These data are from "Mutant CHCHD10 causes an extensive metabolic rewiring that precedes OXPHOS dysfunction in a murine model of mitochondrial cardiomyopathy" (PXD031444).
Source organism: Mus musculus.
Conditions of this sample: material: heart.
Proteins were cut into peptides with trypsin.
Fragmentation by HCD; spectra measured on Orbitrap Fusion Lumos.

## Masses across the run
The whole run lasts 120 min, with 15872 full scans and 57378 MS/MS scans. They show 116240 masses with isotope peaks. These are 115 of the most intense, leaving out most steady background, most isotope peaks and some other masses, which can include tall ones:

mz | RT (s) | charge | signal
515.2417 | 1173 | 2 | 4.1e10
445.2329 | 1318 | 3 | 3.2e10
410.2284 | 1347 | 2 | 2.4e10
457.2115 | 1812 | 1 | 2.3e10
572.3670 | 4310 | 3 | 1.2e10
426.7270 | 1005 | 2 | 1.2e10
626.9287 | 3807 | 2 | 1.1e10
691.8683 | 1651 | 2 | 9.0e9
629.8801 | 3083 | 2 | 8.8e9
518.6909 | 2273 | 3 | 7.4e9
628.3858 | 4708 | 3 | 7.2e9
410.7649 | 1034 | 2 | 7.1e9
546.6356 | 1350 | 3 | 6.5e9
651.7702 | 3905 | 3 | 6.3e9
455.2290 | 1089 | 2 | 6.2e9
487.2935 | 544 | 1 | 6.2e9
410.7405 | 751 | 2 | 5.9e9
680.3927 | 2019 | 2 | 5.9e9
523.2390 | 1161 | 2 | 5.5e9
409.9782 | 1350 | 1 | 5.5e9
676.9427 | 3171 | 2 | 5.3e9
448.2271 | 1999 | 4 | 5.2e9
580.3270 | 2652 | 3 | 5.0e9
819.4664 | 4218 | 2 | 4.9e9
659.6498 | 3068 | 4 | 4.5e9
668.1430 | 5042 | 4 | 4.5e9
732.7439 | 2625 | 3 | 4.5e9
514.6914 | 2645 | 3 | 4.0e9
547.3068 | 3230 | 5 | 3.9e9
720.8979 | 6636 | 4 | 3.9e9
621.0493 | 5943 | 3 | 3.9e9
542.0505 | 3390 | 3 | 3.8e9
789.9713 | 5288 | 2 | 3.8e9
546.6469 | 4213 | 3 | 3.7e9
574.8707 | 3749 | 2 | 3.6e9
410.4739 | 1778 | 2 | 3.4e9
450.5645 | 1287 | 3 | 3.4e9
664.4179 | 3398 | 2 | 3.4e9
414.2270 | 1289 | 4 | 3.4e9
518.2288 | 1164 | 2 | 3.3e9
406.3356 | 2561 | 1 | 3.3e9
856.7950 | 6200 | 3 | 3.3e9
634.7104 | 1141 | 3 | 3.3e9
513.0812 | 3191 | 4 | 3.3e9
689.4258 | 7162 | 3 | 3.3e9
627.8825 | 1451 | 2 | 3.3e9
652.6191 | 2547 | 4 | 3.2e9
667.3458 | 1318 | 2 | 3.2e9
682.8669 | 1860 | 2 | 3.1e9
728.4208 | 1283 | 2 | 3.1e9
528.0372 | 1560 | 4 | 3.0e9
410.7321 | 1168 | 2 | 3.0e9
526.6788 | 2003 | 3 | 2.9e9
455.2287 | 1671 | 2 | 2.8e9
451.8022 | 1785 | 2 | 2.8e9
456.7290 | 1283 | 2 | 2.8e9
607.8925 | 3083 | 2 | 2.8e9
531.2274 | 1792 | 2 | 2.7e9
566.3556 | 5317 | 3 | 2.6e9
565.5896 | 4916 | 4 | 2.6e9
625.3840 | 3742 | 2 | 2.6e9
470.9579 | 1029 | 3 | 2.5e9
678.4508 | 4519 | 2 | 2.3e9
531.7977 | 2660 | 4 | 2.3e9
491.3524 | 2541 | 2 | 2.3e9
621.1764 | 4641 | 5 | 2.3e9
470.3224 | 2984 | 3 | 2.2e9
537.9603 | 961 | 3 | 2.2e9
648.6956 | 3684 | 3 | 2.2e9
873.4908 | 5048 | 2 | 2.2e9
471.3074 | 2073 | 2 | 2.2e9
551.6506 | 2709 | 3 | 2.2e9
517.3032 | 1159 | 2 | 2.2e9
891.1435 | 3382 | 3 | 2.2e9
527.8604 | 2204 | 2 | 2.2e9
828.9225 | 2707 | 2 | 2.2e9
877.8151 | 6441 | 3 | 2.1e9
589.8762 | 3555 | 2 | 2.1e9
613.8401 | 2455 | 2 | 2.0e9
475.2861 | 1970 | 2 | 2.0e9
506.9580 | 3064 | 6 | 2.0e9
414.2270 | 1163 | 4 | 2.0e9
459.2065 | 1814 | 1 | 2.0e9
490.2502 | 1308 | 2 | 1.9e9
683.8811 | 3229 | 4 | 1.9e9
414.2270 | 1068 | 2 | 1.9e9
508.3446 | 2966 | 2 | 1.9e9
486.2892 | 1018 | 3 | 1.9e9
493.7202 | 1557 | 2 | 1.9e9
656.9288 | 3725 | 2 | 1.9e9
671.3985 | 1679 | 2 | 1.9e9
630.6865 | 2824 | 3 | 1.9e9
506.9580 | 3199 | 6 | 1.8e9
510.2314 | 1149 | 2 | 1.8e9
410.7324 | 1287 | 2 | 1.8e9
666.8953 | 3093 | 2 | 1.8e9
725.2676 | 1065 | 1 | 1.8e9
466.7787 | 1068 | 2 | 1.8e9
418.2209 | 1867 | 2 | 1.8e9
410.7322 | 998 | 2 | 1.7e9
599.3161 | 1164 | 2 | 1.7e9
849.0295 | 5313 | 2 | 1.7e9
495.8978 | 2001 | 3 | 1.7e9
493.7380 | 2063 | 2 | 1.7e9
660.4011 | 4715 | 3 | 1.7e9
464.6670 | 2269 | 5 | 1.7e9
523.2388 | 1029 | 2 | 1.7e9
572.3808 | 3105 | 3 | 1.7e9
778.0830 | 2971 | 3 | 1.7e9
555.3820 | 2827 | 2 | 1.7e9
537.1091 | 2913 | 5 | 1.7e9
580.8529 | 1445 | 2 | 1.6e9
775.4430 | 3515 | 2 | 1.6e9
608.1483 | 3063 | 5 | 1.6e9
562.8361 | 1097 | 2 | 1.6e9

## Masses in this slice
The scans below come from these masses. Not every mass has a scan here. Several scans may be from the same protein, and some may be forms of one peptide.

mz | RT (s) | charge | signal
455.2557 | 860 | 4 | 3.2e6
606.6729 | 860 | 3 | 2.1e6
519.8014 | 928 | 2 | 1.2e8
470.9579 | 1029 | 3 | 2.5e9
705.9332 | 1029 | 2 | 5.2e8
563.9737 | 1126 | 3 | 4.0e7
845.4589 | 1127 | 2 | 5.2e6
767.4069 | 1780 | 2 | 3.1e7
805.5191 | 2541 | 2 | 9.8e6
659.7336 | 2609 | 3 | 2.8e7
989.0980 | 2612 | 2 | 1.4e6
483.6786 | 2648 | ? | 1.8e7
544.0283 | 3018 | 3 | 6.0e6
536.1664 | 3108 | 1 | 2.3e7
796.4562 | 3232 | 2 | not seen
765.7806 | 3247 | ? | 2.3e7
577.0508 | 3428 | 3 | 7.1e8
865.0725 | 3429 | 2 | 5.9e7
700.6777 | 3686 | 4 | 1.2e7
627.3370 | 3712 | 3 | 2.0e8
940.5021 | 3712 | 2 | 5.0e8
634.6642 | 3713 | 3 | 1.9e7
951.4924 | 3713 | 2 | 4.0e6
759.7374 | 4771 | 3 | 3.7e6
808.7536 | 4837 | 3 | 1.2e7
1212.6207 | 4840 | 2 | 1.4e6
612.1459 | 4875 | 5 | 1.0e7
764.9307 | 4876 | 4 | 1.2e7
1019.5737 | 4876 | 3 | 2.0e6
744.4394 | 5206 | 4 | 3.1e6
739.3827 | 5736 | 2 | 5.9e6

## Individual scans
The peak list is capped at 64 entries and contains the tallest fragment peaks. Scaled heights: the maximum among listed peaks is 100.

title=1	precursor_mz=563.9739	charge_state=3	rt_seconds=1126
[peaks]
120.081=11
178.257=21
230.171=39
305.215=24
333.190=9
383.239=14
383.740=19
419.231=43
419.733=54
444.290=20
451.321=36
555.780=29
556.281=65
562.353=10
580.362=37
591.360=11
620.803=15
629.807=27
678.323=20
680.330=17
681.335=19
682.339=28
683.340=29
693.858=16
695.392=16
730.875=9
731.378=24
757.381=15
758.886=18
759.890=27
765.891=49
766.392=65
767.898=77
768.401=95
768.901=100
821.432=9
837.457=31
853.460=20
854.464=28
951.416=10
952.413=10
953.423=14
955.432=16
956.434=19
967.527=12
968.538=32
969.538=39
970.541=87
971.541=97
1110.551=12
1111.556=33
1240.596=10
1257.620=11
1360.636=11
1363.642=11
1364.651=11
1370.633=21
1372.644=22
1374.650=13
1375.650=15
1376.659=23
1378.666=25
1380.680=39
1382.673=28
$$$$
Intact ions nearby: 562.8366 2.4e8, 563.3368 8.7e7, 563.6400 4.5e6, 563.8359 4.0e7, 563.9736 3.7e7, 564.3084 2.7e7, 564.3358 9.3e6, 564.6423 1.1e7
Labelled peaks:
| m/z | ion |
|---|---|
| 120.081 | imm(F) |
| 305.215 | intact tag |
| 419.231 | b4++ |
| 451.321 | y1+ |
| 555.780 | b7++ |
| 562.353 | y2-H2O+ |
| 580.362 | y2+ |
| 591.360 | b2-NH3+ |
| 695.392 | y3+ |
| 837.457 | b4+ |
| 853.460 | y5+ |
| 1110.551 | b7+ |
ID: [+304.2071]-RFNDGTDEK[+304.2071], good
Protein: ATP synthase F(1) complex subunit alpha, mitochondrial (Atp5f1a, Q03265)

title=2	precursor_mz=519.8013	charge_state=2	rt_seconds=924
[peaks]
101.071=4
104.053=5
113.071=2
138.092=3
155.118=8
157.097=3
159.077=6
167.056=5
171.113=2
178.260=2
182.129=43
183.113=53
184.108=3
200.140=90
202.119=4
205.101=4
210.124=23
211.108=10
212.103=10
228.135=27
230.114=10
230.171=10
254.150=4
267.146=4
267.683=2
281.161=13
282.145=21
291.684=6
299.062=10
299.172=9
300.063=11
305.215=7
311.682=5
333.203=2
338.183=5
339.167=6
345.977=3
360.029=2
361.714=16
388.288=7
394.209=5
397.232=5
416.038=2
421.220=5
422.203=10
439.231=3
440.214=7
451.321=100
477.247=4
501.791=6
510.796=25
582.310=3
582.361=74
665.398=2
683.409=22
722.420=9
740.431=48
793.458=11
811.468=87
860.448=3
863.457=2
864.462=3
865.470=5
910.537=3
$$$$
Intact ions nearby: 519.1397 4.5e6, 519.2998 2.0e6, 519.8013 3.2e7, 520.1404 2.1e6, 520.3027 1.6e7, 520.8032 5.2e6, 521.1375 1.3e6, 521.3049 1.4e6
Labelled peaks:
| m/z | ion |
|---|---|
| 101.071 | a1+ |
| 104.053 | imm(M) |
| 159.077 | GT internal |
| 171.113 | VA internal |
| 200.140 | a2+ |
| 210.124 | b2-H2O+ |
| 211.108 | b2-NH3+ |
| 212.103 | AGT-H2O internal |
| 228.135 | b2+ |
| 230.114 | AGT internal |
| 281.161 | b3-H2O+ |
| 282.145 | b3-NH3+ |
| 299.172 | b3+ |
| 305.215 | intact tag |
| 338.183 | b4-H2O+ |
| 339.167 | b4-NH3+ |
| 361.714 | y4-H2O++ |
| 397.232 | y5-H2O++ |
| 439.231 | b5-H2O+ |
| 440.214 | b5-NH3+ |
| 451.321 | y1+ |
| 510.796 | precursor-H2O++ |
| 582.361 | y2+ |
| 665.398 | y3-H2O+ |
| 683.409 | y3+ |
| 722.420 | y4-H2O+ |
| 740.431 | y4+ |
| 793.458 | y5-H2O+ |
| 811.468 | y5+ |
| 910.537 | y6+ |
ID: QVAGTMK[+304.2071], firm
Protein: ATP synthase F(1) complex subunit alpha, mitochondrial (Atp5f1a, Q03265)

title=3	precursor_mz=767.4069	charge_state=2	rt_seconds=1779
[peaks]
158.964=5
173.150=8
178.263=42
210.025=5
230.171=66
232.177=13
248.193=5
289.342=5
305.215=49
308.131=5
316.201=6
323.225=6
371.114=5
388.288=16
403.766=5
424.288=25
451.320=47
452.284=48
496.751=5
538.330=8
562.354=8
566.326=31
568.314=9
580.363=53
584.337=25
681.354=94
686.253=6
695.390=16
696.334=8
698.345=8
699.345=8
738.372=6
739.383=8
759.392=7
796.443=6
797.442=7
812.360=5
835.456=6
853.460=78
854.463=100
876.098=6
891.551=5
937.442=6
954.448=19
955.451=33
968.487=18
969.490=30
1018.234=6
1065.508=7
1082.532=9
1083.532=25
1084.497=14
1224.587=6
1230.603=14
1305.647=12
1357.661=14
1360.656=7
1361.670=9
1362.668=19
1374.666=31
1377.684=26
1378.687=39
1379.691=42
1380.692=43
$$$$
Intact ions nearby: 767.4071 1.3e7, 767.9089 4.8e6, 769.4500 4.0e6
Relative to scan 1, this peptide measures about 156.10 Da lighter. Shared peaks include that scan's y1+, y2+, y3+ and y5+. Moved by the same mass: that scan's b4+ to 681.354 (b3+ here), b7+ to 954.448 (b6+ here).
Labelled peaks:
| m/z | ion |
|---|---|
| 305.215 | intact tag |
| 424.288 | a1+ |
| 451.320 | y1+ |
| 452.284 | b1+ |
| 538.330 | a2+ |
| 562.354 | y2-H2O+ |
| 566.326 | b2+ |
| 580.363 | y2+ |
| 681.354 | b3+ |
| 695.390 | y3+ |
| 738.372 | b4+ |
| 796.443 | y4+ |
| 835.456 | y5-H2O+ |
| 853.460 | y5+ |
| 954.448 | b6+ |
| 968.487 | y6+ |
| 1065.508 | y7-NH3+ |
| 1082.532 | y7+ |
ID: [+304.2071]-FNDGTDEK[+304.2071], firm
Protein: ATP synthase F(1) complex subunit alpha, mitochondrial (Atp5f1a, Q03265)

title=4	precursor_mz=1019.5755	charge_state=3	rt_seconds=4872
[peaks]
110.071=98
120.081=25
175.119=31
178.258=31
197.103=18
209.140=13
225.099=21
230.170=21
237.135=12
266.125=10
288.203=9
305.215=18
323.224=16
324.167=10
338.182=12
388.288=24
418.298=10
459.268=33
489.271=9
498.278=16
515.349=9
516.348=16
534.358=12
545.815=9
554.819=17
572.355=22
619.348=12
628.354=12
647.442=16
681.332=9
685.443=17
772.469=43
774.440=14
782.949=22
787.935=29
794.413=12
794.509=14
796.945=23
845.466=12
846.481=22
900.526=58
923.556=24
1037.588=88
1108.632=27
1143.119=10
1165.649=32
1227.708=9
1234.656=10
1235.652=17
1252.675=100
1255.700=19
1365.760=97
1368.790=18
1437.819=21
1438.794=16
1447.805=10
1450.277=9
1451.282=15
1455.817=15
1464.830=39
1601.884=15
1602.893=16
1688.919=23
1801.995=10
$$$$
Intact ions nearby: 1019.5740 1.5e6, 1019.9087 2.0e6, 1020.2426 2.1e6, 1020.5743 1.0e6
Labelled peaks:
| m/z | ion |
|---|---|
| 110.071 | imm(H) |
| 120.081 | imm(F) |
| 175.119 | y1+ |
| 197.103 | SH-CO internal |
| 209.140 | HV-CO internal |
| 225.099 | SH internal |
| 237.135 | HV internal |
| 266.125 | QH internal |
| 288.203 | y2+ |
| 305.215 | intact tag |
| 324.167 | SHV internal |
| 338.182 | LSH internal |
| 459.268 | y4+ |
| 516.348 | TK[+304.2071]-H2O internal |
| 534.358 | TK[+304.2071] internal |
| 545.815 | b7-H2O++ |
| 554.819 | b7++ |
| 572.355 | y5+ |
| 619.348 | b8-H2O++ |
| 628.354 | b8++ |
| 647.442 | b3+ |
| 772.469 | y7+ |
| 787.935 | b11-H2O++ |
| 794.509 | b4+ |
| 796.945 | b11++ |
| 846.481 | b12++ |
| 900.526 | y8+ |
| 923.556 | b5+ |
| 1037.588 | b6+ |
| 1108.632 | b7+ |
| 1143.119 | b17++ |
| 1165.649 | y10+ |
| 1227.708 | a8+ |
| 1234.656 | y11-H2O+ |
| 1235.652 | y11-NH3+ |
| 1252.675 | y11+ |
| 1255.700 | b8+ |
| 1365.760 | y12+ |
| 1368.790 | b9+ |
| 1437.819 | b10-H2O+ |
| 1438.794 | b10-NH3+ |
| 1447.805 | y13-NH3+ |
| 1455.817 | b10+ |
| 1464.830 | y13+ |
| 1601.884 | y14+ |
| 1602.893 | y14+ 13C |
| 1688.919 | y15+ |
| 1801.995 | y16+ |
ID: ITK[+304.2071]FENAFLSHVISQHQSLLGNIR, firm
Protein: ATP synthase F(1) complex subunit alpha, mitochondrial (Atp5f1a, Q03265)

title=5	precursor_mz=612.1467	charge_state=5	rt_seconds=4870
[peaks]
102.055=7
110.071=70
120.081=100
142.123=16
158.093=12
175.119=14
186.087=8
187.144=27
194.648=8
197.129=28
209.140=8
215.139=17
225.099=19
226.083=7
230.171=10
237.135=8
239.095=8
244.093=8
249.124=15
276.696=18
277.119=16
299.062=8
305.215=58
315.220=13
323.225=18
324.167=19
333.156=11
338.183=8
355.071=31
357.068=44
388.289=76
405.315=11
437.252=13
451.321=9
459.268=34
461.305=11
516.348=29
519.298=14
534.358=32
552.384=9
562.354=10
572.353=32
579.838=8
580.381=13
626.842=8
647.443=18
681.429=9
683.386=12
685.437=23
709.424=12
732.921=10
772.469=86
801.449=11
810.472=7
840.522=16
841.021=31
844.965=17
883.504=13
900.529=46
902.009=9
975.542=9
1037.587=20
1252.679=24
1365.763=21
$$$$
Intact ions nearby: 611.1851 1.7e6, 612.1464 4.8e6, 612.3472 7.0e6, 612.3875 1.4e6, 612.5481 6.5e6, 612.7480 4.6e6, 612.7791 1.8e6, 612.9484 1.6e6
Same neutral mass as scan 4, in a different charge state and at about the same time. Shared peaks include that scan's b3+, y1+, y4+, y5+, y7+, y8+, y11+ and y12+.
Labelled peaks:
| m/z | ion |
|---|---|
| 102.055 | imm(E) |
| 110.071 | imm(H) |
| 120.081 | imm(F) |
| 158.093 | y1-NH3+ |
| 175.119 | y1+ |
| 186.087 | NA internal |
| 187.144 | a2+ |
| 197.129 | b2-H2O+ |
| 209.140 | HV-CO internal |
| 215.139 | b2+ |
| 225.099 | SH internal |
| 226.083 | EN-H2O internal |
| 237.135 | HV internal |
| 244.093 | EN internal |
| 249.124 | FE-CO internal |
| 277.119 | FE internal |
| 305.215 | intact tag |
| 315.220 | b3-H2O++ |
| 324.167 | SHV internal |
| 333.156 | NAF internal |
| 338.183 | LSH internal |
| 437.252 | LSHV internal |
| 459.268 | y4+ |
| 516.348 | TK[+304.2071]-H2O internal |
| 519.298 | b6++ |
| 534.358 | TK[+304.2071] internal |
| 552.384 | K[+304.2071]F-CO internal |
| 572.353 | y5+ |
| 580.381 | K[+304.2071]F internal |
| 626.842 | y11++ |
| 647.443 | b3+ |
| 681.429 | TK[+304.2071]F internal |
| 683.386 | y12++ |
| 685.437 | y6+ |
| 709.424 | K[+304.2071]FE internal |
| 732.921 | y13++ |
| 772.469 | y7+ |
| 801.449 | y14++ |
| 810.472 | TK[+304.2071]FE internal |
| 844.965 | y15++ |
| 883.504 | y8-NH3+ |
| 900.529 | y8+ |
| 1252.679 | y11+ |
| 1365.763 | y12+ |
ID: ITK[+304.2071]FENAFLSHVISQHQSLLGNIR, firm
Protein: ATP synthase F(1) complex subunit alpha, mitochondrial (Atp5f1a, Q03265)

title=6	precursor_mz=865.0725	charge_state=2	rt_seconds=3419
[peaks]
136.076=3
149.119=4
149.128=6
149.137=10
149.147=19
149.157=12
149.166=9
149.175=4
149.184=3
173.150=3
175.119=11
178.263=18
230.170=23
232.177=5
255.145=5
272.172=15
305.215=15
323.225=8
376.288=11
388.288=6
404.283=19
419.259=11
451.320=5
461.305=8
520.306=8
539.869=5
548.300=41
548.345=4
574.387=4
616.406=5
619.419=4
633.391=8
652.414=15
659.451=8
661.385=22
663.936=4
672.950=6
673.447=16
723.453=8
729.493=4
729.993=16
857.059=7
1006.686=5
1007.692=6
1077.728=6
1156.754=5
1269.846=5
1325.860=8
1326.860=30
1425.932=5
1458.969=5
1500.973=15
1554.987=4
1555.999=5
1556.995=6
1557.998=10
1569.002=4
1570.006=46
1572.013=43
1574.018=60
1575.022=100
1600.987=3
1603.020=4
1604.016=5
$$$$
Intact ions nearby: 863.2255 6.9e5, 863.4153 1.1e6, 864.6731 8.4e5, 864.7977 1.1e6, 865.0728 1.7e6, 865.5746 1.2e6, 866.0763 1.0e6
Labelled peaks:
| m/z | ion |
|---|---|
| 175.119 | y1+ |
| 255.145 | y2-NH3+ |
| 272.172 | y2+ |
| 305.215 | intact tag |
| 376.288 | a1+ |
| 404.283 | b1+ |
| 461.305 | b2+ |
| 574.387 | b3+ |
| 616.406 | b7++ |
| 652.414 | y6+ |
| 663.936 | b8-H2O++ |
| 672.950 | b8++ |
| 723.453 | y7+ |
| 729.493 | b9++ |
| 1006.686 | b4+ |
| 1007.692 | b4+ 13C |
| 1077.728 | b5+ |
| 1325.860 | y10+ |
| 1326.860 | b8-H2O+ |
ID: [+304.2071]-VGLK[+304.2071]APGIIPR, firm
Protein: ATP synthase F(1) complex subunit alpha, mitochondrial (Atp5f1a, Q03265)

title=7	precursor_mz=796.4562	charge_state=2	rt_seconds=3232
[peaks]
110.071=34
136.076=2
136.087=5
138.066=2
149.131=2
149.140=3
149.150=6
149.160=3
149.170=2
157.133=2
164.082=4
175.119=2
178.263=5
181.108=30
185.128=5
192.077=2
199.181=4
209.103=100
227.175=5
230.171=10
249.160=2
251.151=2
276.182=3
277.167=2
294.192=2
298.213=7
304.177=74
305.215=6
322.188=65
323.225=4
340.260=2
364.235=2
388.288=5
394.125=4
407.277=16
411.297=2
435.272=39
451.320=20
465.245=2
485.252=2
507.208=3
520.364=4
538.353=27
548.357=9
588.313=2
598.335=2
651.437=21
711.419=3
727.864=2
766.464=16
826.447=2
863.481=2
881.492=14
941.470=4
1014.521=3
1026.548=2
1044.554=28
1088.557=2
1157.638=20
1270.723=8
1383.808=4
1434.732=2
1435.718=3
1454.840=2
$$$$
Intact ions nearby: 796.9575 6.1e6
Labelled peaks:
| m/z | ion |
|---|---|
| 110.071 | imm(H) |
| 136.076 | imm(Y) |
| 157.133 | AL-CO internal |
| 181.108 | a2+ |
| 185.128 | AL internal |
| 199.181 | LI-CO internal |
| 209.103 | b2+ |
| 227.175 | LI internal |
| 294.192 | a3+ |
| 298.213 | ALI internal |
| 304.177 | b3-H2O+ |
| 305.215 | intact tag |
| 322.188 | b3+ |
| 340.260 | LII internal |
| 394.125 | YDD internal |
| 407.277 | a4+ |
| 411.297 | ALII internal |
| 435.272 | b4+ |
| 451.320 | y1+ |
| 507.208 | IYDD internal |
| 520.364 | a5+ |
| 538.353 | y2+ |
| 548.357 | b5+ |
| 651.437 | y3+ |
| 711.419 | b6+ |
| 766.464 | y4+ |
| 826.447 | b7+ |
| 863.481 | y5-H2O+ |
| 881.492 | y5+ |
| 941.470 | b8+ |
| 1026.548 | y6-H2O+ |
| 1044.554 | y6+ |
| 1157.638 | y7+ |
| 1270.723 | y8+ |
| 1383.808 | y9+ |
| 1454.840 | y10+ |
ID: HALIIYDDLSK[+304.2071], firm
Protein: ATP synthase F(1) complex subunit alpha, mitochondrial (Atp5f1a, Q03265)

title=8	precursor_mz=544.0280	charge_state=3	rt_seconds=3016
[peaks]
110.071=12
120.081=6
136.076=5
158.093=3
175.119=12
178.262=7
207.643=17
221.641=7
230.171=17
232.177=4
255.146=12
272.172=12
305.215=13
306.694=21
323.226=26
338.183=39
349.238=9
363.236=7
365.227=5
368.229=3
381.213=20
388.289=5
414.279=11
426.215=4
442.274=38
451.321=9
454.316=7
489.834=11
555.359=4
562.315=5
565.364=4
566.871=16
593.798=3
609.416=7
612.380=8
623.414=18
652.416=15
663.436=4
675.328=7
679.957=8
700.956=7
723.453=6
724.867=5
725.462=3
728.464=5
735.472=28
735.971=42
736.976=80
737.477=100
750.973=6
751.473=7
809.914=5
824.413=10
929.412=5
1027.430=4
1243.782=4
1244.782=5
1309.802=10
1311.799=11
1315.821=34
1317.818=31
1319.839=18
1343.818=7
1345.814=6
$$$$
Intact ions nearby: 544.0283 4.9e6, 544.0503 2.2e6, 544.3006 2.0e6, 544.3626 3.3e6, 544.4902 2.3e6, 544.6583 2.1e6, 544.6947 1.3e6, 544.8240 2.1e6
Against scan 6, the neutral mass is about 99.07 Da lighter. Shared peaks include scan 6's y1+, y2+, y6+ and y7+. Moved by the same mass, divided by the ion's charge: scan 6's b7++ to 566.871 (b6++ here), b8++ to 623.414 (b7++ here), b9++ to 679.957 (b8++ here).
Labelled peaks:
| m/z | ion |
|---|---|
| 158.093 | y1-NH3+ |
| 175.119 | y1+ |
| 255.146 | y2-NH3+ |
| 272.172 | y2+ |
| 305.215 | intact tag |
| 368.229 | y3-NH3+ |
| 454.316 | b3++ |
| 489.834 | b4++ |
| 555.359 | y5+ |
| 566.871 | b6++ |
| 623.414 | b7++ |
| 652.416 | y6+ |
| 679.957 | b8++ |
| 723.453 | y7+ |
ID: [+304.2071]-GLK[+304.2071]APGIIPR, good
Protein: ATP synthase F(1) complex subunit alpha, mitochondrial (Atp5f1a, Q03265)

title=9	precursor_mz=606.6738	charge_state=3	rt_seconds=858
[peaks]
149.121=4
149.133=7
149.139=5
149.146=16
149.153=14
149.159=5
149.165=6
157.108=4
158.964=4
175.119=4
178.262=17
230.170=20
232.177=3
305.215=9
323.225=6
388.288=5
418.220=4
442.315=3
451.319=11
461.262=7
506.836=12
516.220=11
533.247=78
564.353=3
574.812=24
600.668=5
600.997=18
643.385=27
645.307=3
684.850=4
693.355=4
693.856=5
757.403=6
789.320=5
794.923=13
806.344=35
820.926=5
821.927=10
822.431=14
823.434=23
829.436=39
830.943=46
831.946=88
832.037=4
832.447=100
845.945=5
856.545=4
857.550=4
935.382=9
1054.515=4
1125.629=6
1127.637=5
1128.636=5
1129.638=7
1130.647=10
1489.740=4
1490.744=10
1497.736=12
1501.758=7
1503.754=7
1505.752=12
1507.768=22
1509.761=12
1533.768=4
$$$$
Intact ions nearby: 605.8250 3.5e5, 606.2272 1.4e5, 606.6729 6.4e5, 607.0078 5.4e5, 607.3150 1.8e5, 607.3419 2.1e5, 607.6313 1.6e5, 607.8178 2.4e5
Labelled peaks:
| m/z | ion |
|---|---|
| 305.215 | intact tag |
| 418.220 | b3+ |
| 442.315 | y2++ |
| 451.319 | y1+ |
| 506.836 | y3++ |
| 516.220 | b4-NH3+ |
| 533.247 | b4+ |
| 564.353 | y4++ |
| 600.668 | precursor-H2O+++ |
| 600.997 | precursor-NH3+++ |
| 643.385 | y6++ |
| 789.320 | b7-NH3+ |
| 806.344 | b7+ |
| 935.382 | b8+ |
ID: RFNDGTDEK[+304.2071]K[+304.2071], firm
Protein: ATP synthase F(1) complex subunit alpha, mitochondrial (Atp5f1a, Q03265)

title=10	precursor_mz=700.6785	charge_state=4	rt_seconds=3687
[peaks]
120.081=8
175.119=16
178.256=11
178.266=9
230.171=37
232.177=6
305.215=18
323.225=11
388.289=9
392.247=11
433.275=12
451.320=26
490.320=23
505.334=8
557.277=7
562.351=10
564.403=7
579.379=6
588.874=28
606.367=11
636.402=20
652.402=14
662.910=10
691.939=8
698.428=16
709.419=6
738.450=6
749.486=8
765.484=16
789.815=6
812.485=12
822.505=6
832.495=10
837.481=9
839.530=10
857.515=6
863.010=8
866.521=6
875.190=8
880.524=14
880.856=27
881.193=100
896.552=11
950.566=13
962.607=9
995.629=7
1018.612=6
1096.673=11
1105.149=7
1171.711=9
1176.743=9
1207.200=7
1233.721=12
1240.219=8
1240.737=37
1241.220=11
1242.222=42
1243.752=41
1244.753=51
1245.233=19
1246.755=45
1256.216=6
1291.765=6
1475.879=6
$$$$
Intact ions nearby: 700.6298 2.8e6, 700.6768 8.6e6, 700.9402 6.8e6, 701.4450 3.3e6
Labelled peaks:
| m/z | ion |
|---|---|
| 175.119 | y1+ |
| 305.215 | intact tag |
| 433.275 | b1+ |
| 588.874 | y7++ |
| 606.367 | b6++ |
| 662.910 | b7++ |
| 698.428 | b8++ |
| 738.450 | y10++ |
| 789.815 | y16+++ |
| 812.485 | b10++ |
| 832.495 | y4-NH3+ |
| 863.010 | b11++ |
| 880.524 | y13-NH3++ |
| 962.607 | y5+ |
| 1096.673 | y14-NH3++ |
| 1176.743 | y7+ |
| 1291.765 | y8+ |
| 1475.879 | y10+ |
ID: [+304.2071]-QTGK[+304.2071]TSIAIDTIINQK[+304.2071]R, firm
Protein: ATP synthase F(1) complex subunit alpha, mitochondrial (Atp5f1a, Q03265)

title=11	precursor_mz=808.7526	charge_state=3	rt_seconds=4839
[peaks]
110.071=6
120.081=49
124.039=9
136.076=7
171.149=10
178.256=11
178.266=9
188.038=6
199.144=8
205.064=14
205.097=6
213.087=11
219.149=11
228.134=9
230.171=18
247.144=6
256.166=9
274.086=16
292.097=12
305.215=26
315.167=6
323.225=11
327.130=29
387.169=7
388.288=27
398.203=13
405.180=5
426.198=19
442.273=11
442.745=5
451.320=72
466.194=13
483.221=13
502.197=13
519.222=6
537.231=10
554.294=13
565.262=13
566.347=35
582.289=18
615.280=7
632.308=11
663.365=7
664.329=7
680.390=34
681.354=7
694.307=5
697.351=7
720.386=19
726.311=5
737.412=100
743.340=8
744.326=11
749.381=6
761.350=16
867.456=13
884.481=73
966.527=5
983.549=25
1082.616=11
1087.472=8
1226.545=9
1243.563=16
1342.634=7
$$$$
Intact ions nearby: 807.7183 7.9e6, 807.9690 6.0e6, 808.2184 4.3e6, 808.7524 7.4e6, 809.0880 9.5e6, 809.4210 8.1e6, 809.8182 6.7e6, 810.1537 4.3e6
Labelled peaks:
| m/z | ion |
|---|---|
| 120.081 | imm(F) |
| 171.149 | VV-CO internal |
| 199.144 | VV internal |
| 205.064 | b2+ |
| 205.097 | FG internal |
| 213.087 | PD internal |
| 219.149 | VF-CO internal |
| 228.134 | LN internal |
| 247.144 | VF internal |
| 256.166 | VGV internal |
| 274.086 | b3-H2O+ |
| 292.097 | b3+ |
| 305.215 | intact tag |
| 315.167 | SLN internal |
| 327.130 | PDN internal |
| 387.169 | b4-H2O+ |
| 405.180 | b4+ |
| 426.198 | PDNV internal |
| 442.745 | y5++ |
| 451.320 | y1+ |
| 483.221 | PDNVG internal |
| 502.197 | b5-NH3+ |
| 519.222 | b5+ |
| 566.347 | y2+ |
| 582.289 | PDNVGV internal |
| 615.280 | b6-NH3+ |
| 632.308 | b6+ |
| 663.365 | y3-NH3+ |
| 680.390 | y3+ |
| 697.351 | b7-CH4SO+ |
| 720.386 | y4-NH3+ |
| 737.412 | y4+ |
| 743.340 | b7-H2O+ |
| 744.326 | b7-NH3+ |
| 761.350 | b7+ |
| 867.456 | y5-NH3+ |
| 884.481 | y5+ |
| 966.527 | y6-NH3+ |
| 983.549 | y6+ |
| 1082.616 | y7+ |
| 1087.472 | b10+ |
| 1226.545 | b12-NH3+ |
| 1243.563 | b12+ |
| 1342.634 | b13+ |
ID: GM[+15.9949]SLNLEPDNVGVVVFGNDK[+304.2071], firm
Protein: ATP synthase F(1) complex subunit alpha, mitochondrial (Atp5f1a, Q03265)

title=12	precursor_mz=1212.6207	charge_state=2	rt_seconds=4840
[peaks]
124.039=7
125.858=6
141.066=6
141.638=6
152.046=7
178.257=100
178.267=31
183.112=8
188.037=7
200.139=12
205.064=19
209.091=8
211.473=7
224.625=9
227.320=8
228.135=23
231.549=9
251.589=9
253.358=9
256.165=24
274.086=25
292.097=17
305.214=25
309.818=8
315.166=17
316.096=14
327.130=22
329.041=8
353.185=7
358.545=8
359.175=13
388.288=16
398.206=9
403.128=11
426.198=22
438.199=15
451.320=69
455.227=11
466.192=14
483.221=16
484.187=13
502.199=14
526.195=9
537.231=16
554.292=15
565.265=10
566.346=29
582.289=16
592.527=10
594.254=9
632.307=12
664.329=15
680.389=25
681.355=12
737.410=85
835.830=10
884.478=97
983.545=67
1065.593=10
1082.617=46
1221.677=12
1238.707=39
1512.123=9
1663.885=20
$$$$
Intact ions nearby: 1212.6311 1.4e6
The same neutral mass as scan 11, in a different charge state and at about the same time. The peaks in common include that scan's b6+, y1+, y2+, y3+, y4+, y5+, y6+ and y7+.
Labelled peaks:
| m/z | ion |
|---|---|
| 141.066 | b2-CH4SO+ |
| 200.139 | LN-CO internal |
| 205.064 | b2+ |
| 228.135 | LN internal |
| 256.165 | VGV internal |
| 274.086 | b3-H2O+ |
| 292.097 | b3+ |
| 305.214 | intact tag |
| 315.166 | SLN internal |
| 327.130 | PDN internal |
| 426.198 | PDNV internal |
| 451.320 | y1+ |
| 455.227 | b5-CH4SO+ |
| 483.221 | PDNVG internal |
| 502.199 | b5-NH3+ |
| 566.346 | y2+ |
| 582.289 | PDNVGV internal |
| 632.307 | b6+ |
| 680.389 | y3+ |
| 737.410 | y4+ |
| 884.478 | y5+ |
| 983.545 | y6+ |
| 1065.593 | y7-NH3+ |
| 1082.617 | y7+ |
| 1221.677 | y9-NH3+ |
| 1238.707 | y9+ |
| 1663.885 | y13+ |
ID: GM[+15.9949]SLNLEPDNVGVVVFGNDK[+304.2071], firm
Protein: ATP synthase F(1) complex subunit alpha, mitochondrial (Atp5f1a, Q03265)

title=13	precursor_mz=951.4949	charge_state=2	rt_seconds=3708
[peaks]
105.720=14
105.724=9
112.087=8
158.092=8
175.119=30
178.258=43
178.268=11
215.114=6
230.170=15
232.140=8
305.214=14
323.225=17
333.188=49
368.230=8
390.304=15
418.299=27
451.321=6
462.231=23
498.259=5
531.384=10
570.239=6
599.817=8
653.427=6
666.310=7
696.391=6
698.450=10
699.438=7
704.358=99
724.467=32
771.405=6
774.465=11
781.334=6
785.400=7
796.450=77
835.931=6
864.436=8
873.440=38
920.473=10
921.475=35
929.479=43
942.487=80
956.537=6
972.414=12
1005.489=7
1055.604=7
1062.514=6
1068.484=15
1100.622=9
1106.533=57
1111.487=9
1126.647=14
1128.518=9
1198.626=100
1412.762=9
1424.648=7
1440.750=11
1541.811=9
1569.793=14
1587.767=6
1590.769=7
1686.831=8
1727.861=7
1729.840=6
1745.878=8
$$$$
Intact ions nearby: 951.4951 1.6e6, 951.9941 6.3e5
Labelled peaks:
| m/z | ion |
|---|---|
| 112.087 | imm(R-NH3) |
| 158.092 | y1-NH3+ |
| 175.119 | y1+ |
| 215.114 | y2-NH3+ |
| 232.140 | y2+ |
| 305.214 | intact tag |
| 333.188 | y3+ |
| 390.304 | a1+ |
| 418.299 | b1+ |
| 462.231 | y4+ |
| 531.384 | b2+ |
| 704.358 | y6+ |
| 796.450 | b5+ |
| 942.487 | precursor-H2O++ |
| 1005.489 | y9+ |
| 1106.533 | y10+ |
| 1198.626 | b9+ |
| 1412.762 | a11+ |
| 1440.750 | b11+ |
| 1569.793 | b12+ |
| 1727.861 | b14+ |
ID: [+304.2071]-ILGADTSVDLEETGR, carrying a sodium ion in place of a proton (+21.982 Da) at an undetermined site, good
Protein: ATP synthase F(1) complex subunit alpha, mitochondrial (Atp5f1a, Q03265)

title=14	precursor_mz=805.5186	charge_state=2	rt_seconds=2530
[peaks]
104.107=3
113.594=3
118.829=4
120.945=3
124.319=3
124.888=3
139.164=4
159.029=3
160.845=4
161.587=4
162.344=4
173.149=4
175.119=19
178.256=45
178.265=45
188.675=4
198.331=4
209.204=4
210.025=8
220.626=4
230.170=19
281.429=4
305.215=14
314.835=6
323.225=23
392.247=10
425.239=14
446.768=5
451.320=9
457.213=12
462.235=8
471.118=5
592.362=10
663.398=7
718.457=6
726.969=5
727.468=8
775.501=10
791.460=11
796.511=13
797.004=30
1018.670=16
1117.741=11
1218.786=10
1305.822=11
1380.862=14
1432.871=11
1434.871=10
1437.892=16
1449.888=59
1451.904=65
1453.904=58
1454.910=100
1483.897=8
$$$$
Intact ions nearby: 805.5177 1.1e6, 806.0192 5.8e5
Labelled peaks:
| m/z | ion |
|---|---|
| 175.119 | y1+ |
| 305.215 | intact tag |
| 392.247 | b1+ |
| 592.362 | b3+ |
| 663.398 | b4+ |
| 718.457 | b8++ |
| 791.460 | b5+ |
| 796.511 | precursor-H2O++ |
| 797.004 | precursor-NH3++ |
| 1018.670 | y6+ |
| 1117.741 | y7+ |
| 1218.786 | y8+ |
ID: [+304.2071]-STVAQLVK[+304.2071]R, firm
Protein: ATP synthase F(1) complex subunit alpha, mitochondrial (Atp5f1a, Q03265)

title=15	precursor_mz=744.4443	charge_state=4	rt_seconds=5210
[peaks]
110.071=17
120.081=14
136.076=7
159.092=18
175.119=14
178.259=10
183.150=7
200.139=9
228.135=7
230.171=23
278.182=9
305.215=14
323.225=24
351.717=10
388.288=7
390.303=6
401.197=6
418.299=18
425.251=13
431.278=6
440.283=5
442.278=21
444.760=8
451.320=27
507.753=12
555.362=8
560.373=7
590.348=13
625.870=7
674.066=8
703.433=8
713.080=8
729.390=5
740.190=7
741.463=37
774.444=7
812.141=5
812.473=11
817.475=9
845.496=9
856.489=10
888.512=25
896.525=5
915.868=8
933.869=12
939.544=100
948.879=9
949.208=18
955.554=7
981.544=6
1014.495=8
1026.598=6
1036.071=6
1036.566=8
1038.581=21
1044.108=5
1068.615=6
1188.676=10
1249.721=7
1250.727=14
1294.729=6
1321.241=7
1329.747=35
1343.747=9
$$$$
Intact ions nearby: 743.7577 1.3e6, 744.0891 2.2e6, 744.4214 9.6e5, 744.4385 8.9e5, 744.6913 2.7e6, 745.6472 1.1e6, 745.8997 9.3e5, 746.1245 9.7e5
Labelled peaks:
| m/z | ion |
|---|---|
| 175.119 | y1+ |
| 305.215 | intact tag |
| 390.303 | a1+ |
| 418.299 | b1+ |
| 425.251 | y4-NH3+ |
| 442.278 | y4+ |
| 674.066 | b13+++ |
| 740.190 | precursor-NH3++++ |
| 741.463 | y7+ |
| 774.444 | b16+++ |
| 812.141 | b17+++ |
| 812.473 | b17+++ 13C |
| 856.489 | y8+ |
| 955.554 | y9+ |
| 1026.598 | y10+ |
ID: [+304.2071]-ISVREPMQTGIK[+304.2071]AVDSLVPIGR, good
Protein: ATP synthase F(1) complex subunit alpha, mitochondrial (Atp5f1a, Q03265)

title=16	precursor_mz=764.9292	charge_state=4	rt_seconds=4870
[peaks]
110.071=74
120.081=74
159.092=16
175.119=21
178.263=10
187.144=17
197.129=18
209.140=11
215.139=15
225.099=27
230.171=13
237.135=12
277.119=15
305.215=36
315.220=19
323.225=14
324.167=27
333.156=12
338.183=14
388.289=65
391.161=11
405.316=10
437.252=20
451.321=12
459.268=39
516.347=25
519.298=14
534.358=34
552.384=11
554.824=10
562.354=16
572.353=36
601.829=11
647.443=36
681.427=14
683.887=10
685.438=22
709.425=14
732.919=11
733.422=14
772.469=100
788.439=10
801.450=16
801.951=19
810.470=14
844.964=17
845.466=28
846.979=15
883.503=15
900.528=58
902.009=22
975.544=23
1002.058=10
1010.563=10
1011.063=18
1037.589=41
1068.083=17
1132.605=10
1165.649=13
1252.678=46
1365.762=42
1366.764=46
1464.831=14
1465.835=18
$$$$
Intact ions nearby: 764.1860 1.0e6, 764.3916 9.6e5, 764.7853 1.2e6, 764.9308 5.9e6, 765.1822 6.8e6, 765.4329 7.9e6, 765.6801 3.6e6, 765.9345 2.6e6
Same neutral mass as scan 5, in a different charge state and at about the same time. Shared peaks include scan 5's y6+, y7+, y8+, y11+, y12+, y13++, y14++ and y15++.
Labelled peaks:
| m/z | ion |
|---|---|
| 110.071 | imm(H) |
| 120.081 | imm(F) |
| 175.119 | y1+ |
| 187.144 | a2+ |
| 197.129 | b2-H2O+ |
| 209.140 | HV-CO internal |
| 215.139 | b2+ |
| 225.099 | SH internal |
| 237.135 | HV internal |
| 277.119 | FE internal |
| 305.215 | intact tag |
| 315.220 | b3-H2O++ |
| 324.167 | SHV internal |
| 333.156 | NAF internal |
| 338.183 | LSH internal |
| 391.161 | FEN internal |
| 437.252 | LSHV internal |
| 459.268 | y4+ |
| 516.347 | TK[+304.2071]-H2O internal |
| 519.298 | b6++ |
| 534.358 | TK[+304.2071] internal |
| 554.824 | b7++ |
| 572.353 | y5+ |
| 647.443 | b3+ |
| 681.427 | TK[+304.2071]F internal |
| 685.438 | y6+ |
| 709.425 | K[+304.2071]FE internal |
| 732.919 | y13++ |
| 733.422 | y13++ 13C |
| 772.469 | y7+ |
| 801.450 | y14++ |
| 801.951 | y14++ 13C |
| 810.470 | TK[+304.2071]FE internal |
| 844.964 | y15++ |
| 845.466 | y15++ 13C |
| 883.503 | y8-NH3+ |
| 900.528 | y8+ |
| 1002.058 | b15-NH3++ |
| 1010.563 | b15++ |
| 1011.063 | b15++ 13C |
| 1037.589 | b6+ |
| 1165.649 | y10+ |
| 1252.678 | y11+ |
| 1365.762 | y12+ |
| 1366.764 | y12+ 13C |
| 1464.831 | y13+ |
| 1465.835 | y13+ 13C |
ID: ITK[+304.2071]FENAFLSHVISQHQSLLGNIR, firm
Protein: ATP synthase F(1) complex subunit alpha, mitochondrial (Atp5f1a, Q03265)

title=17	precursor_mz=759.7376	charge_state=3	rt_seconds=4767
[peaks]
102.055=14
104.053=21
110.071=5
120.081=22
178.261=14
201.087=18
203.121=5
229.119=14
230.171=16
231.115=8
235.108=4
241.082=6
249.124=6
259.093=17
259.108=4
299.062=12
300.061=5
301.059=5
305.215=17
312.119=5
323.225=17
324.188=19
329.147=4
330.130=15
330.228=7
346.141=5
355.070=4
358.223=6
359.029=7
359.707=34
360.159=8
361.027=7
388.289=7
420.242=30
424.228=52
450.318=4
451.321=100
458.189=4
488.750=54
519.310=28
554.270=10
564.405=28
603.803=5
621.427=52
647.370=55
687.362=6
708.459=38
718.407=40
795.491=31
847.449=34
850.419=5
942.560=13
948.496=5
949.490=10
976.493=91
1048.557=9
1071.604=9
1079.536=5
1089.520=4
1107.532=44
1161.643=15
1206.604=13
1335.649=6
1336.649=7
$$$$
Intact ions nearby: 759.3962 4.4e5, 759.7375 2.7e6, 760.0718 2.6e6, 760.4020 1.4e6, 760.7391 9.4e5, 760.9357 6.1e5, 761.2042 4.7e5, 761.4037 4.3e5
Labelled peaks:
| m/z | ion |
|---|---|
| 102.055 | imm(E) |
| 104.053 | imm(M) |
| 120.081 | imm(F) |
| 201.087 | AE internal |
| 203.121 | MV-CO internal |
| 229.119 | VE internal |
| 231.115 | MV internal |
| 235.108 | FS internal |
| 241.082 | EE-H2O internal |
| 259.093 | EE internal |
| 305.215 | intact tag |
| 312.119 | AEE-H2O internal |
| 329.147 | QAE internal |
| 330.130 | AEE internal |
| 360.159 | EMV internal |
| 420.242 | b1+ |
| 451.321 | y1+ |
| 458.189 | QAEE internal |
| 519.310 | b2+ |
| 564.405 | y2+ |
| 621.427 | y3+ |
| 647.370 | b3+ |
| 708.459 | y4+ |
| 718.407 | b4+ |
| 795.491 | y5+ |
| 847.449 | b5+ |
| 942.560 | y6+ |
| 948.496 | a6+ |
| 976.493 | b6+ |
| 1071.604 | y7+ |
| 1079.536 | a7+ |
| 1089.520 | b7-H2O+ |
| 1107.532 | b7+ |
| 1206.604 | b8+ |
| 1335.649 | b9+ |
| 1336.649 | b9+ 13C |
ID: [+304.2071]-N[+0.9840]VQAEEMVEFSSGLK[+304.2071], firm
Protein: ATP synthase F(1) complex subunit alpha, mitochondrial (Atp5f1a, Q03265)

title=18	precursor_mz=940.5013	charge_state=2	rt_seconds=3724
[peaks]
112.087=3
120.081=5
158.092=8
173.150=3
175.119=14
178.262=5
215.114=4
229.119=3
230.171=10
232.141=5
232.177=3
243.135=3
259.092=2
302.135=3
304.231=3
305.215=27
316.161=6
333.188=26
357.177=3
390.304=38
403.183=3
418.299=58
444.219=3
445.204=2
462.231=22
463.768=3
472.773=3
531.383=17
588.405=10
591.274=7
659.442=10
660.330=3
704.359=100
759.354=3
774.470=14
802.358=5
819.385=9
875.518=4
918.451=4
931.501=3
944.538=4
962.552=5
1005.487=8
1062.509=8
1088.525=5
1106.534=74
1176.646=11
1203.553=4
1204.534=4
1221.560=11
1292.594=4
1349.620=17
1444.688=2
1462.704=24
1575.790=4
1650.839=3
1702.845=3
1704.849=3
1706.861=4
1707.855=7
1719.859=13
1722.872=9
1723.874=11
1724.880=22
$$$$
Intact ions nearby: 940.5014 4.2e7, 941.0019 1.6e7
Relative to scan 13, this peptide measures about 21.99 Da lighter. The peaks in common include that scan's b2+, y1+, y2+, y3+, y4+, y6+, y9+ and y10+. Moved by the same mass: that scan's b5+ to 774.470, b9+ to 1176.646.
Labelled peaks:
| m/z | ion |
|---|---|
| 112.087 | imm(R-NH3) |
| 158.092 | y1-NH3+ |
| 175.119 | y1+ |
| 215.114 | y2-NH3+ |
| 229.119 | DL internal |
| 232.141 | y2+ |
| 243.135 | LE internal |
| 259.092 | EE internal |
| 302.135 | SVD internal |
| 305.215 | intact tag |
| 316.161 | y3-NH3+ |
| 333.188 | y3+ |
| 357.177 | LGAD internal |
| 390.304 | a1+ |
| 403.183 | DTSV internal |
| 418.299 | b1+ |
| 444.219 | y4-H2O+ |
| 445.204 | y4-NH3+ |
| 462.231 | y4+ |
| 531.383 | b2+ |
| 588.405 | b3+ |
| 591.274 | y5+ |
| 659.442 | b4+ |
| 704.359 | y6+ |
| 774.470 | b5+ |
| 802.358 | y7-NH3+ |
| 819.385 | y7+ |
| 875.518 | b6+ |
| 918.451 | y8+ |
| 931.501 | precursor-H2O++ |
| 944.538 | b7-H2O+ |
| 962.552 | b7+ |
| 1005.487 | y9+ |
| 1088.525 | y10-H2O+ |
| 1106.534 | y10+ |
| 1176.646 | b9+ |
| 1203.553 | y11-H2O+ |
| 1204.534 | y11-NH3+ |
| 1221.560 | y11+ |
| 1292.594 | y12+ |
| 1349.620 | y13+ |
| 1444.688 | y14-H2O+ |
| 1462.704 | y14+ |
ID: [+304.2071]-ILGADTSVDLEETGR, firm
Protein: ATP synthase F(1) complex subunit alpha, mitochondrial (Atp5f1a, Q03265)

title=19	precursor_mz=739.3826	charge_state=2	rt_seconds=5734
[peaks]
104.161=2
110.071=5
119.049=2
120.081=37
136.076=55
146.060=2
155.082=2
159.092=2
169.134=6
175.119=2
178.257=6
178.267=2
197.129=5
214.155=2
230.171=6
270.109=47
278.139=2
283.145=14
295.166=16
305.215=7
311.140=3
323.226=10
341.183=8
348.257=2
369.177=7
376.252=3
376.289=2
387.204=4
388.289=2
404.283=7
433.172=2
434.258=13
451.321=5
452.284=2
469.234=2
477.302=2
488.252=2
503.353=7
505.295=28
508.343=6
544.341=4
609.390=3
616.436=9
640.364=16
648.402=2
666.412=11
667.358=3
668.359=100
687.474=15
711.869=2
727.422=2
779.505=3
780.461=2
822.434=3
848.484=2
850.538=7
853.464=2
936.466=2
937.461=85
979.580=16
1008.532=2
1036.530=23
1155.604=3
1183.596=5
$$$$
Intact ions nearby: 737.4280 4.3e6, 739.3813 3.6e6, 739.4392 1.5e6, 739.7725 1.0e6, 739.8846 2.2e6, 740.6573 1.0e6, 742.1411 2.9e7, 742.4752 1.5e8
Labelled peaks:
| m/z | ion |
|---|---|
| 120.081 | imm(F) |
| 136.076 | imm(Y) |
| 155.082 | PG internal |
| 270.109 | PGD internal |
| 283.145 | FY-CO internal |
| 295.166 | y2+ |
| 305.215 | intact tag |
| 311.140 | FY internal |
| 369.177 | PGDV internal |
| 433.172 | YPGD internal |
| 434.258 | b1+ |
| 477.302 | a2+ |
| 505.295 | b2+ |
| 640.364 | a3+ |
| 668.359 | b3+ |
| 822.434 | b5+ |
| 937.461 | b6+ |
| 1008.532 | a7+ |
| 1036.530 | b7+ |
| 1155.604 | a8+ |
| 1183.596 | b8+ |
ID: [+304.2071]-EAYPGDVFYL, firm
Protein: ATP synthase F(1) complex subunit alpha, mitochondrial (Atp5f1a, Q03265)

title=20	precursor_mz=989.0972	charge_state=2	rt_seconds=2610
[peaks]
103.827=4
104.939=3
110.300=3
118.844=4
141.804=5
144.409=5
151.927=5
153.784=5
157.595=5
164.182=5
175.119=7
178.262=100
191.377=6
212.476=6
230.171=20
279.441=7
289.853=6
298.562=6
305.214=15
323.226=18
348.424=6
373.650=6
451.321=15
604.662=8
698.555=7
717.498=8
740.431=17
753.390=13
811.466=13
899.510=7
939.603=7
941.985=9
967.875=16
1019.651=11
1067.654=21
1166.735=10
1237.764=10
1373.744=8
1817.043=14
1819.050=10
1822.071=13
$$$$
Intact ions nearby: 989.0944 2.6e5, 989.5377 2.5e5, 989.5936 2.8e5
Against scan 2, the neutral mass is about 938.59 Da heavier. Recurring here: that scan's y1+, y4+ and y5+. Shifted by that mass: that scan's b2+ to 1166.735 (b5+ here), b3+ to 1237.764 (b6+ here).
Labelled peaks:
| m/z | ion |
|---|---|
| 305.214 | intact tag |
| 451.321 | y1+ |
| 740.431 | y4+ |
| 811.466 | y5+ |
| 939.603 | b3+ |
| 1067.654 | b4+ |
| 1166.735 | b5+ |
| 1237.764 | b6+ |
ID: [+304.2071]-AMK[+304.2071]QVAGTMK[+304.2071], firm
Protein: ATP synthase F(1) complex subunit alpha, mitochondrial (Atp5f1a, Q03265)

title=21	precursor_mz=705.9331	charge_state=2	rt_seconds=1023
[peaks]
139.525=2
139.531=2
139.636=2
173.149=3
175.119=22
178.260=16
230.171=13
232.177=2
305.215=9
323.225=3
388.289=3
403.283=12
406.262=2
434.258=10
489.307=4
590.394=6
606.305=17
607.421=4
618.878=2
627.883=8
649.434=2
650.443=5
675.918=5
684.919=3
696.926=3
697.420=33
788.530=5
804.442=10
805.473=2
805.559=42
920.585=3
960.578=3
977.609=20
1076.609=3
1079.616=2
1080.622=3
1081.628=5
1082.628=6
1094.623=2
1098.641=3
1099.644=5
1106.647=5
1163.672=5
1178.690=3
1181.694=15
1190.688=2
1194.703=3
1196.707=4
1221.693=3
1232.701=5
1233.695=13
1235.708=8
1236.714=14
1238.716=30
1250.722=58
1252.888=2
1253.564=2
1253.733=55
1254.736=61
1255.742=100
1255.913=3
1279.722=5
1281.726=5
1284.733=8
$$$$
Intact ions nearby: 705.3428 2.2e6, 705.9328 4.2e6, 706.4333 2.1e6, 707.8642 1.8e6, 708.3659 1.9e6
Labelled peaks:
| m/z | ion |
|---|---|
| 175.119 | y1+ |
| 305.215 | intact tag |
| 403.283 | y4++ |
| 406.262 | a1+ |
| 434.258 | b1+ |
| 489.307 | y6++ |
| 590.394 | y2-NH3+ |
| 606.305 | b3+ |
| 607.421 | y2+ |
| 618.878 | b6++ |
| 696.926 | precursor-H2O++ |
| 697.420 | precursor-NH3++ |
| 788.530 | y4-NH3+ |
| 804.442 | b5+ |
| 805.559 | y4+ |
| 920.585 | y5+ |
| 960.578 | y6-NH3+ |
| 977.609 | y6+ |
ID: [+304.2071]-EGDVVK[+304.2071]R, firm
Protein: ATP synthase F(1) complex subunit alpha, mitochondrial (Atp5f1a, Q03265)

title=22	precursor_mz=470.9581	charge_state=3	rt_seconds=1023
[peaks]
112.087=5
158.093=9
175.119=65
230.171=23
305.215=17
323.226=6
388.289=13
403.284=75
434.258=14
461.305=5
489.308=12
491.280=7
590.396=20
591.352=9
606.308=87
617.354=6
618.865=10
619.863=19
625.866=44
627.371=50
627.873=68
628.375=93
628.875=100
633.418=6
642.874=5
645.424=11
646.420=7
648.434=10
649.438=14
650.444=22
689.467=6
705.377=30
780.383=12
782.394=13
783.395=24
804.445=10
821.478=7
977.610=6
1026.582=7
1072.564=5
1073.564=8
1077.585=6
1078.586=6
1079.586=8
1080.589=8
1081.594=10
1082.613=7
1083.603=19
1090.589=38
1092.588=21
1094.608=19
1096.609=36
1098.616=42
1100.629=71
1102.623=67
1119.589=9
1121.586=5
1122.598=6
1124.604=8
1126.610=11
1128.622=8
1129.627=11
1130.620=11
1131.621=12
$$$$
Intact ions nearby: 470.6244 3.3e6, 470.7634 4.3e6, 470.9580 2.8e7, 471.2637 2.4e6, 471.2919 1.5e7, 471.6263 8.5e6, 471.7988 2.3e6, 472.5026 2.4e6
The same neutral mass as scan 21, at another charge and at about the same time. Shared peaks include that scan's b1+, b3+, b5+, y1+, y4++, y6+ and y6++.
Labelled peaks:
| m/z | ion |
|---|---|
| 112.087 | imm(R-NH3) |
| 158.093 | y1-NH3+ |
| 175.119 | y1+ |
| 305.215 | intact tag |
| 403.284 | y4++ |
| 434.258 | b1+ |
| 489.308 | y6++ |
| 491.280 | b2+ |
| 590.396 | y2-NH3+ |
| 606.308 | b3+ |
| 689.467 | y3-NH3+ |
| 705.377 | b4+ |
| 804.445 | b5+ |
| 977.610 | y6+ |
ID: [+304.2071]-EGDVVK[+304.2071]R, firm
Protein: ATP synthase F(1) complex subunit alpha, mitochondrial (Atp5f1a, Q03265)

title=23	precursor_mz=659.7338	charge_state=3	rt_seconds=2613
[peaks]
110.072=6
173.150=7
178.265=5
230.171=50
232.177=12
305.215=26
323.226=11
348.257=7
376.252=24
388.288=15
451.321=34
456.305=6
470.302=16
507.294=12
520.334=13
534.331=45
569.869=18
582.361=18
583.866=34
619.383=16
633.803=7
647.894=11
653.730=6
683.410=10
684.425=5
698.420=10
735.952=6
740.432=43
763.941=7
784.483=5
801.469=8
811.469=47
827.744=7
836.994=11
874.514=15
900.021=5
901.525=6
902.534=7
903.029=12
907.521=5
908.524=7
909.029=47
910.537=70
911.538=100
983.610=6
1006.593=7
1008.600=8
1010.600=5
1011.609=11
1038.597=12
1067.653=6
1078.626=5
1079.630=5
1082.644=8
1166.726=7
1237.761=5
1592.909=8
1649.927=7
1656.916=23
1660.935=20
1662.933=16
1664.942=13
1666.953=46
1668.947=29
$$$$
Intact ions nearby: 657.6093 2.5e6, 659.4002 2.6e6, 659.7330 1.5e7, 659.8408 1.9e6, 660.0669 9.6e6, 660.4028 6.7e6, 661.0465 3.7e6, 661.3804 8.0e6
Same neutral mass as scan 20, at another charge and at about the same time. Recurring here: scan 20's b4+, b5+, b6+, y1+, y4+ and y5+.
Labelled peaks:
| m/z | ion |
|---|---|
| 305.215 | intact tag |
| 348.257 | a1+ |
| 376.252 | b1+ |
| 451.321 | y1+ |
| 470.302 | b3++ |
| 507.294 | b2+ |
| 534.331 | b4++ |
| 582.361 | y2+ |
| 583.866 | b5++ |
| 619.383 | b6++ |
| 647.894 | b7++ |
| 653.730 | precursor-H2O+++ |
| 683.410 | y3+ |
| 698.420 | b8++ |
| 735.952 | y8++ |
| 740.432 | y4+ |
| 763.941 | b9++ |
| 801.469 | y9++ |
| 811.469 | y5+ |
| 910.537 | y6+ |
| 1038.597 | y7+ |
| 1067.653 | b4+ |
| 1166.726 | b5+ |
| 1237.761 | b6+ |
ID: [+304.2071]-AMK[+304.2071]QVAGTMK[+304.2071], firm
Protein: ATP synthase F(1) complex subunit alpha, mitochondrial (Atp5f1a, Q03265)

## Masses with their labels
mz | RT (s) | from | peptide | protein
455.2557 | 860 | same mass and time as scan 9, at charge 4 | RFNDGTDEK[+304.2071]K[+304.2071] | Atp5f1a
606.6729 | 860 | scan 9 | RFNDGTDEK[+304.2071]K[+304.2071] | Atp5f1a
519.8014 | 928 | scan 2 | QVAGTMK[+304.2071] | Atp5f1a
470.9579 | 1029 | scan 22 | [+304.2071]-EGDVVK[+304.2071]R | Atp5f1a
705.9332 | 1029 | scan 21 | [+304.2071]-EGDVVK[+304.2071]R | Atp5f1a
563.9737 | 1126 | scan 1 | [+304.2071]-RFNDGTDEK[+304.2071] | Atp5f1a
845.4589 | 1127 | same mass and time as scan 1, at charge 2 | [+304.2071]-RFNDGTDEK[+304.2071] | Atp5f1a
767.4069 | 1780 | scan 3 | [+304.2071]-FNDGTDEK[+304.2071] | Atp5f1a
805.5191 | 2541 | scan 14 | [+304.2071]-STVAQLVK[+304.2071]R | Atp5f1a
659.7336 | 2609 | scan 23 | [+304.2071]-AMK[+304.2071]QVAGTMK[+304.2071] | Atp5f1a
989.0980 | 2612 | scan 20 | [+304.2071]-AMK[+304.2071]QVAGTMK[+304.2071] | Atp5f1a
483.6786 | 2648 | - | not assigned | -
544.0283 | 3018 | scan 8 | [+304.2071]-GLK[+304.2071]APGIIPR | Atp5f1a
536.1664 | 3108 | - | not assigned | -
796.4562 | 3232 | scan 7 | HALIIYDDLSK[+304.2071] | Atp5f1a
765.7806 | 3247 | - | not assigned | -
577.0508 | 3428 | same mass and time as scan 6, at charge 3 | [+304.2071]-VGLK[+304.2071]APGIIPR | Atp5f1a
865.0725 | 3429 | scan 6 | [+304.2071]-VGLK[+304.2071]APGIIPR | Atp5f1a
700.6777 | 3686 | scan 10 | [+304.2071]-QTGK[+304.2071]TSIAIDTIINQK[+304.2071]R | Atp5f1a
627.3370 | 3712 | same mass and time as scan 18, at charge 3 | [+304.2071]-ILGADTSVDLEETGR | Atp5f1a
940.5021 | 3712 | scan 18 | [+304.2071]-ILGADTSVDLEETGR | Atp5f1a
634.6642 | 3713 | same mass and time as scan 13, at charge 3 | [+304.2071]-ILGADTSVDLEETGR and a sodium ion in place of a proton (+21.982 Da), position not fixed by the fragments | Atp5f1a
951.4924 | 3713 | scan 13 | [+304.2071]-ILGADTSVDLEETGR with a sodium ion in place of a proton (+21.982 Da); the site is not settled | Atp5f1a
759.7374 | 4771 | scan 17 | [+304.2071]-N[+0.9840]VQAEEMVEFSSGLK[+304.2071] | Atp5f1a
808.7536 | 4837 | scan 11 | GM[+15.9949]SLNLEPDNVGVVVFGNDK[+304.2071] | Atp5f1a
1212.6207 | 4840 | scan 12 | GM[+15.9949]SLNLEPDNVGVVVFGNDK[+304.2071] | Atp5f1a
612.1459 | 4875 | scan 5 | ITK[+304.2071]FENAFLSHVISQHQSLLGNIR | Atp5f1a
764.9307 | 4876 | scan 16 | ITK[+304.2071]FENAFLSHVISQHQSLLGNIR | Atp5f1a
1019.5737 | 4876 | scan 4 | ITK[+304.2071]FENAFLSHVISQHQSLLGNIR | Atp5f1a
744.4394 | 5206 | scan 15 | [+304.2071]-ISVREPMQTGIK[+304.2071]AVDSLVPIGR | Atp5f1a
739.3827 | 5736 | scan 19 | [+304.2071]-EAYPGDVFYL | Atp5f1a

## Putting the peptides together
- Scans 1, 2, 3, 4, 5, 6, 7, 8, 9, 10, 11, 12, 13, 14, 15, 16, 17, 18, 19, 20, 21, 22 and 23: 17 peptides of ATP synthase F(1) complex subunit alpha, mitochondrial (Atp5f1a, Q03265). These scans cover residues 59-73, 89-123, 127-133, 172-204, 215-240, 254-262, 306-316, 335-344, 425-434 and 504-527 of its 553 residues.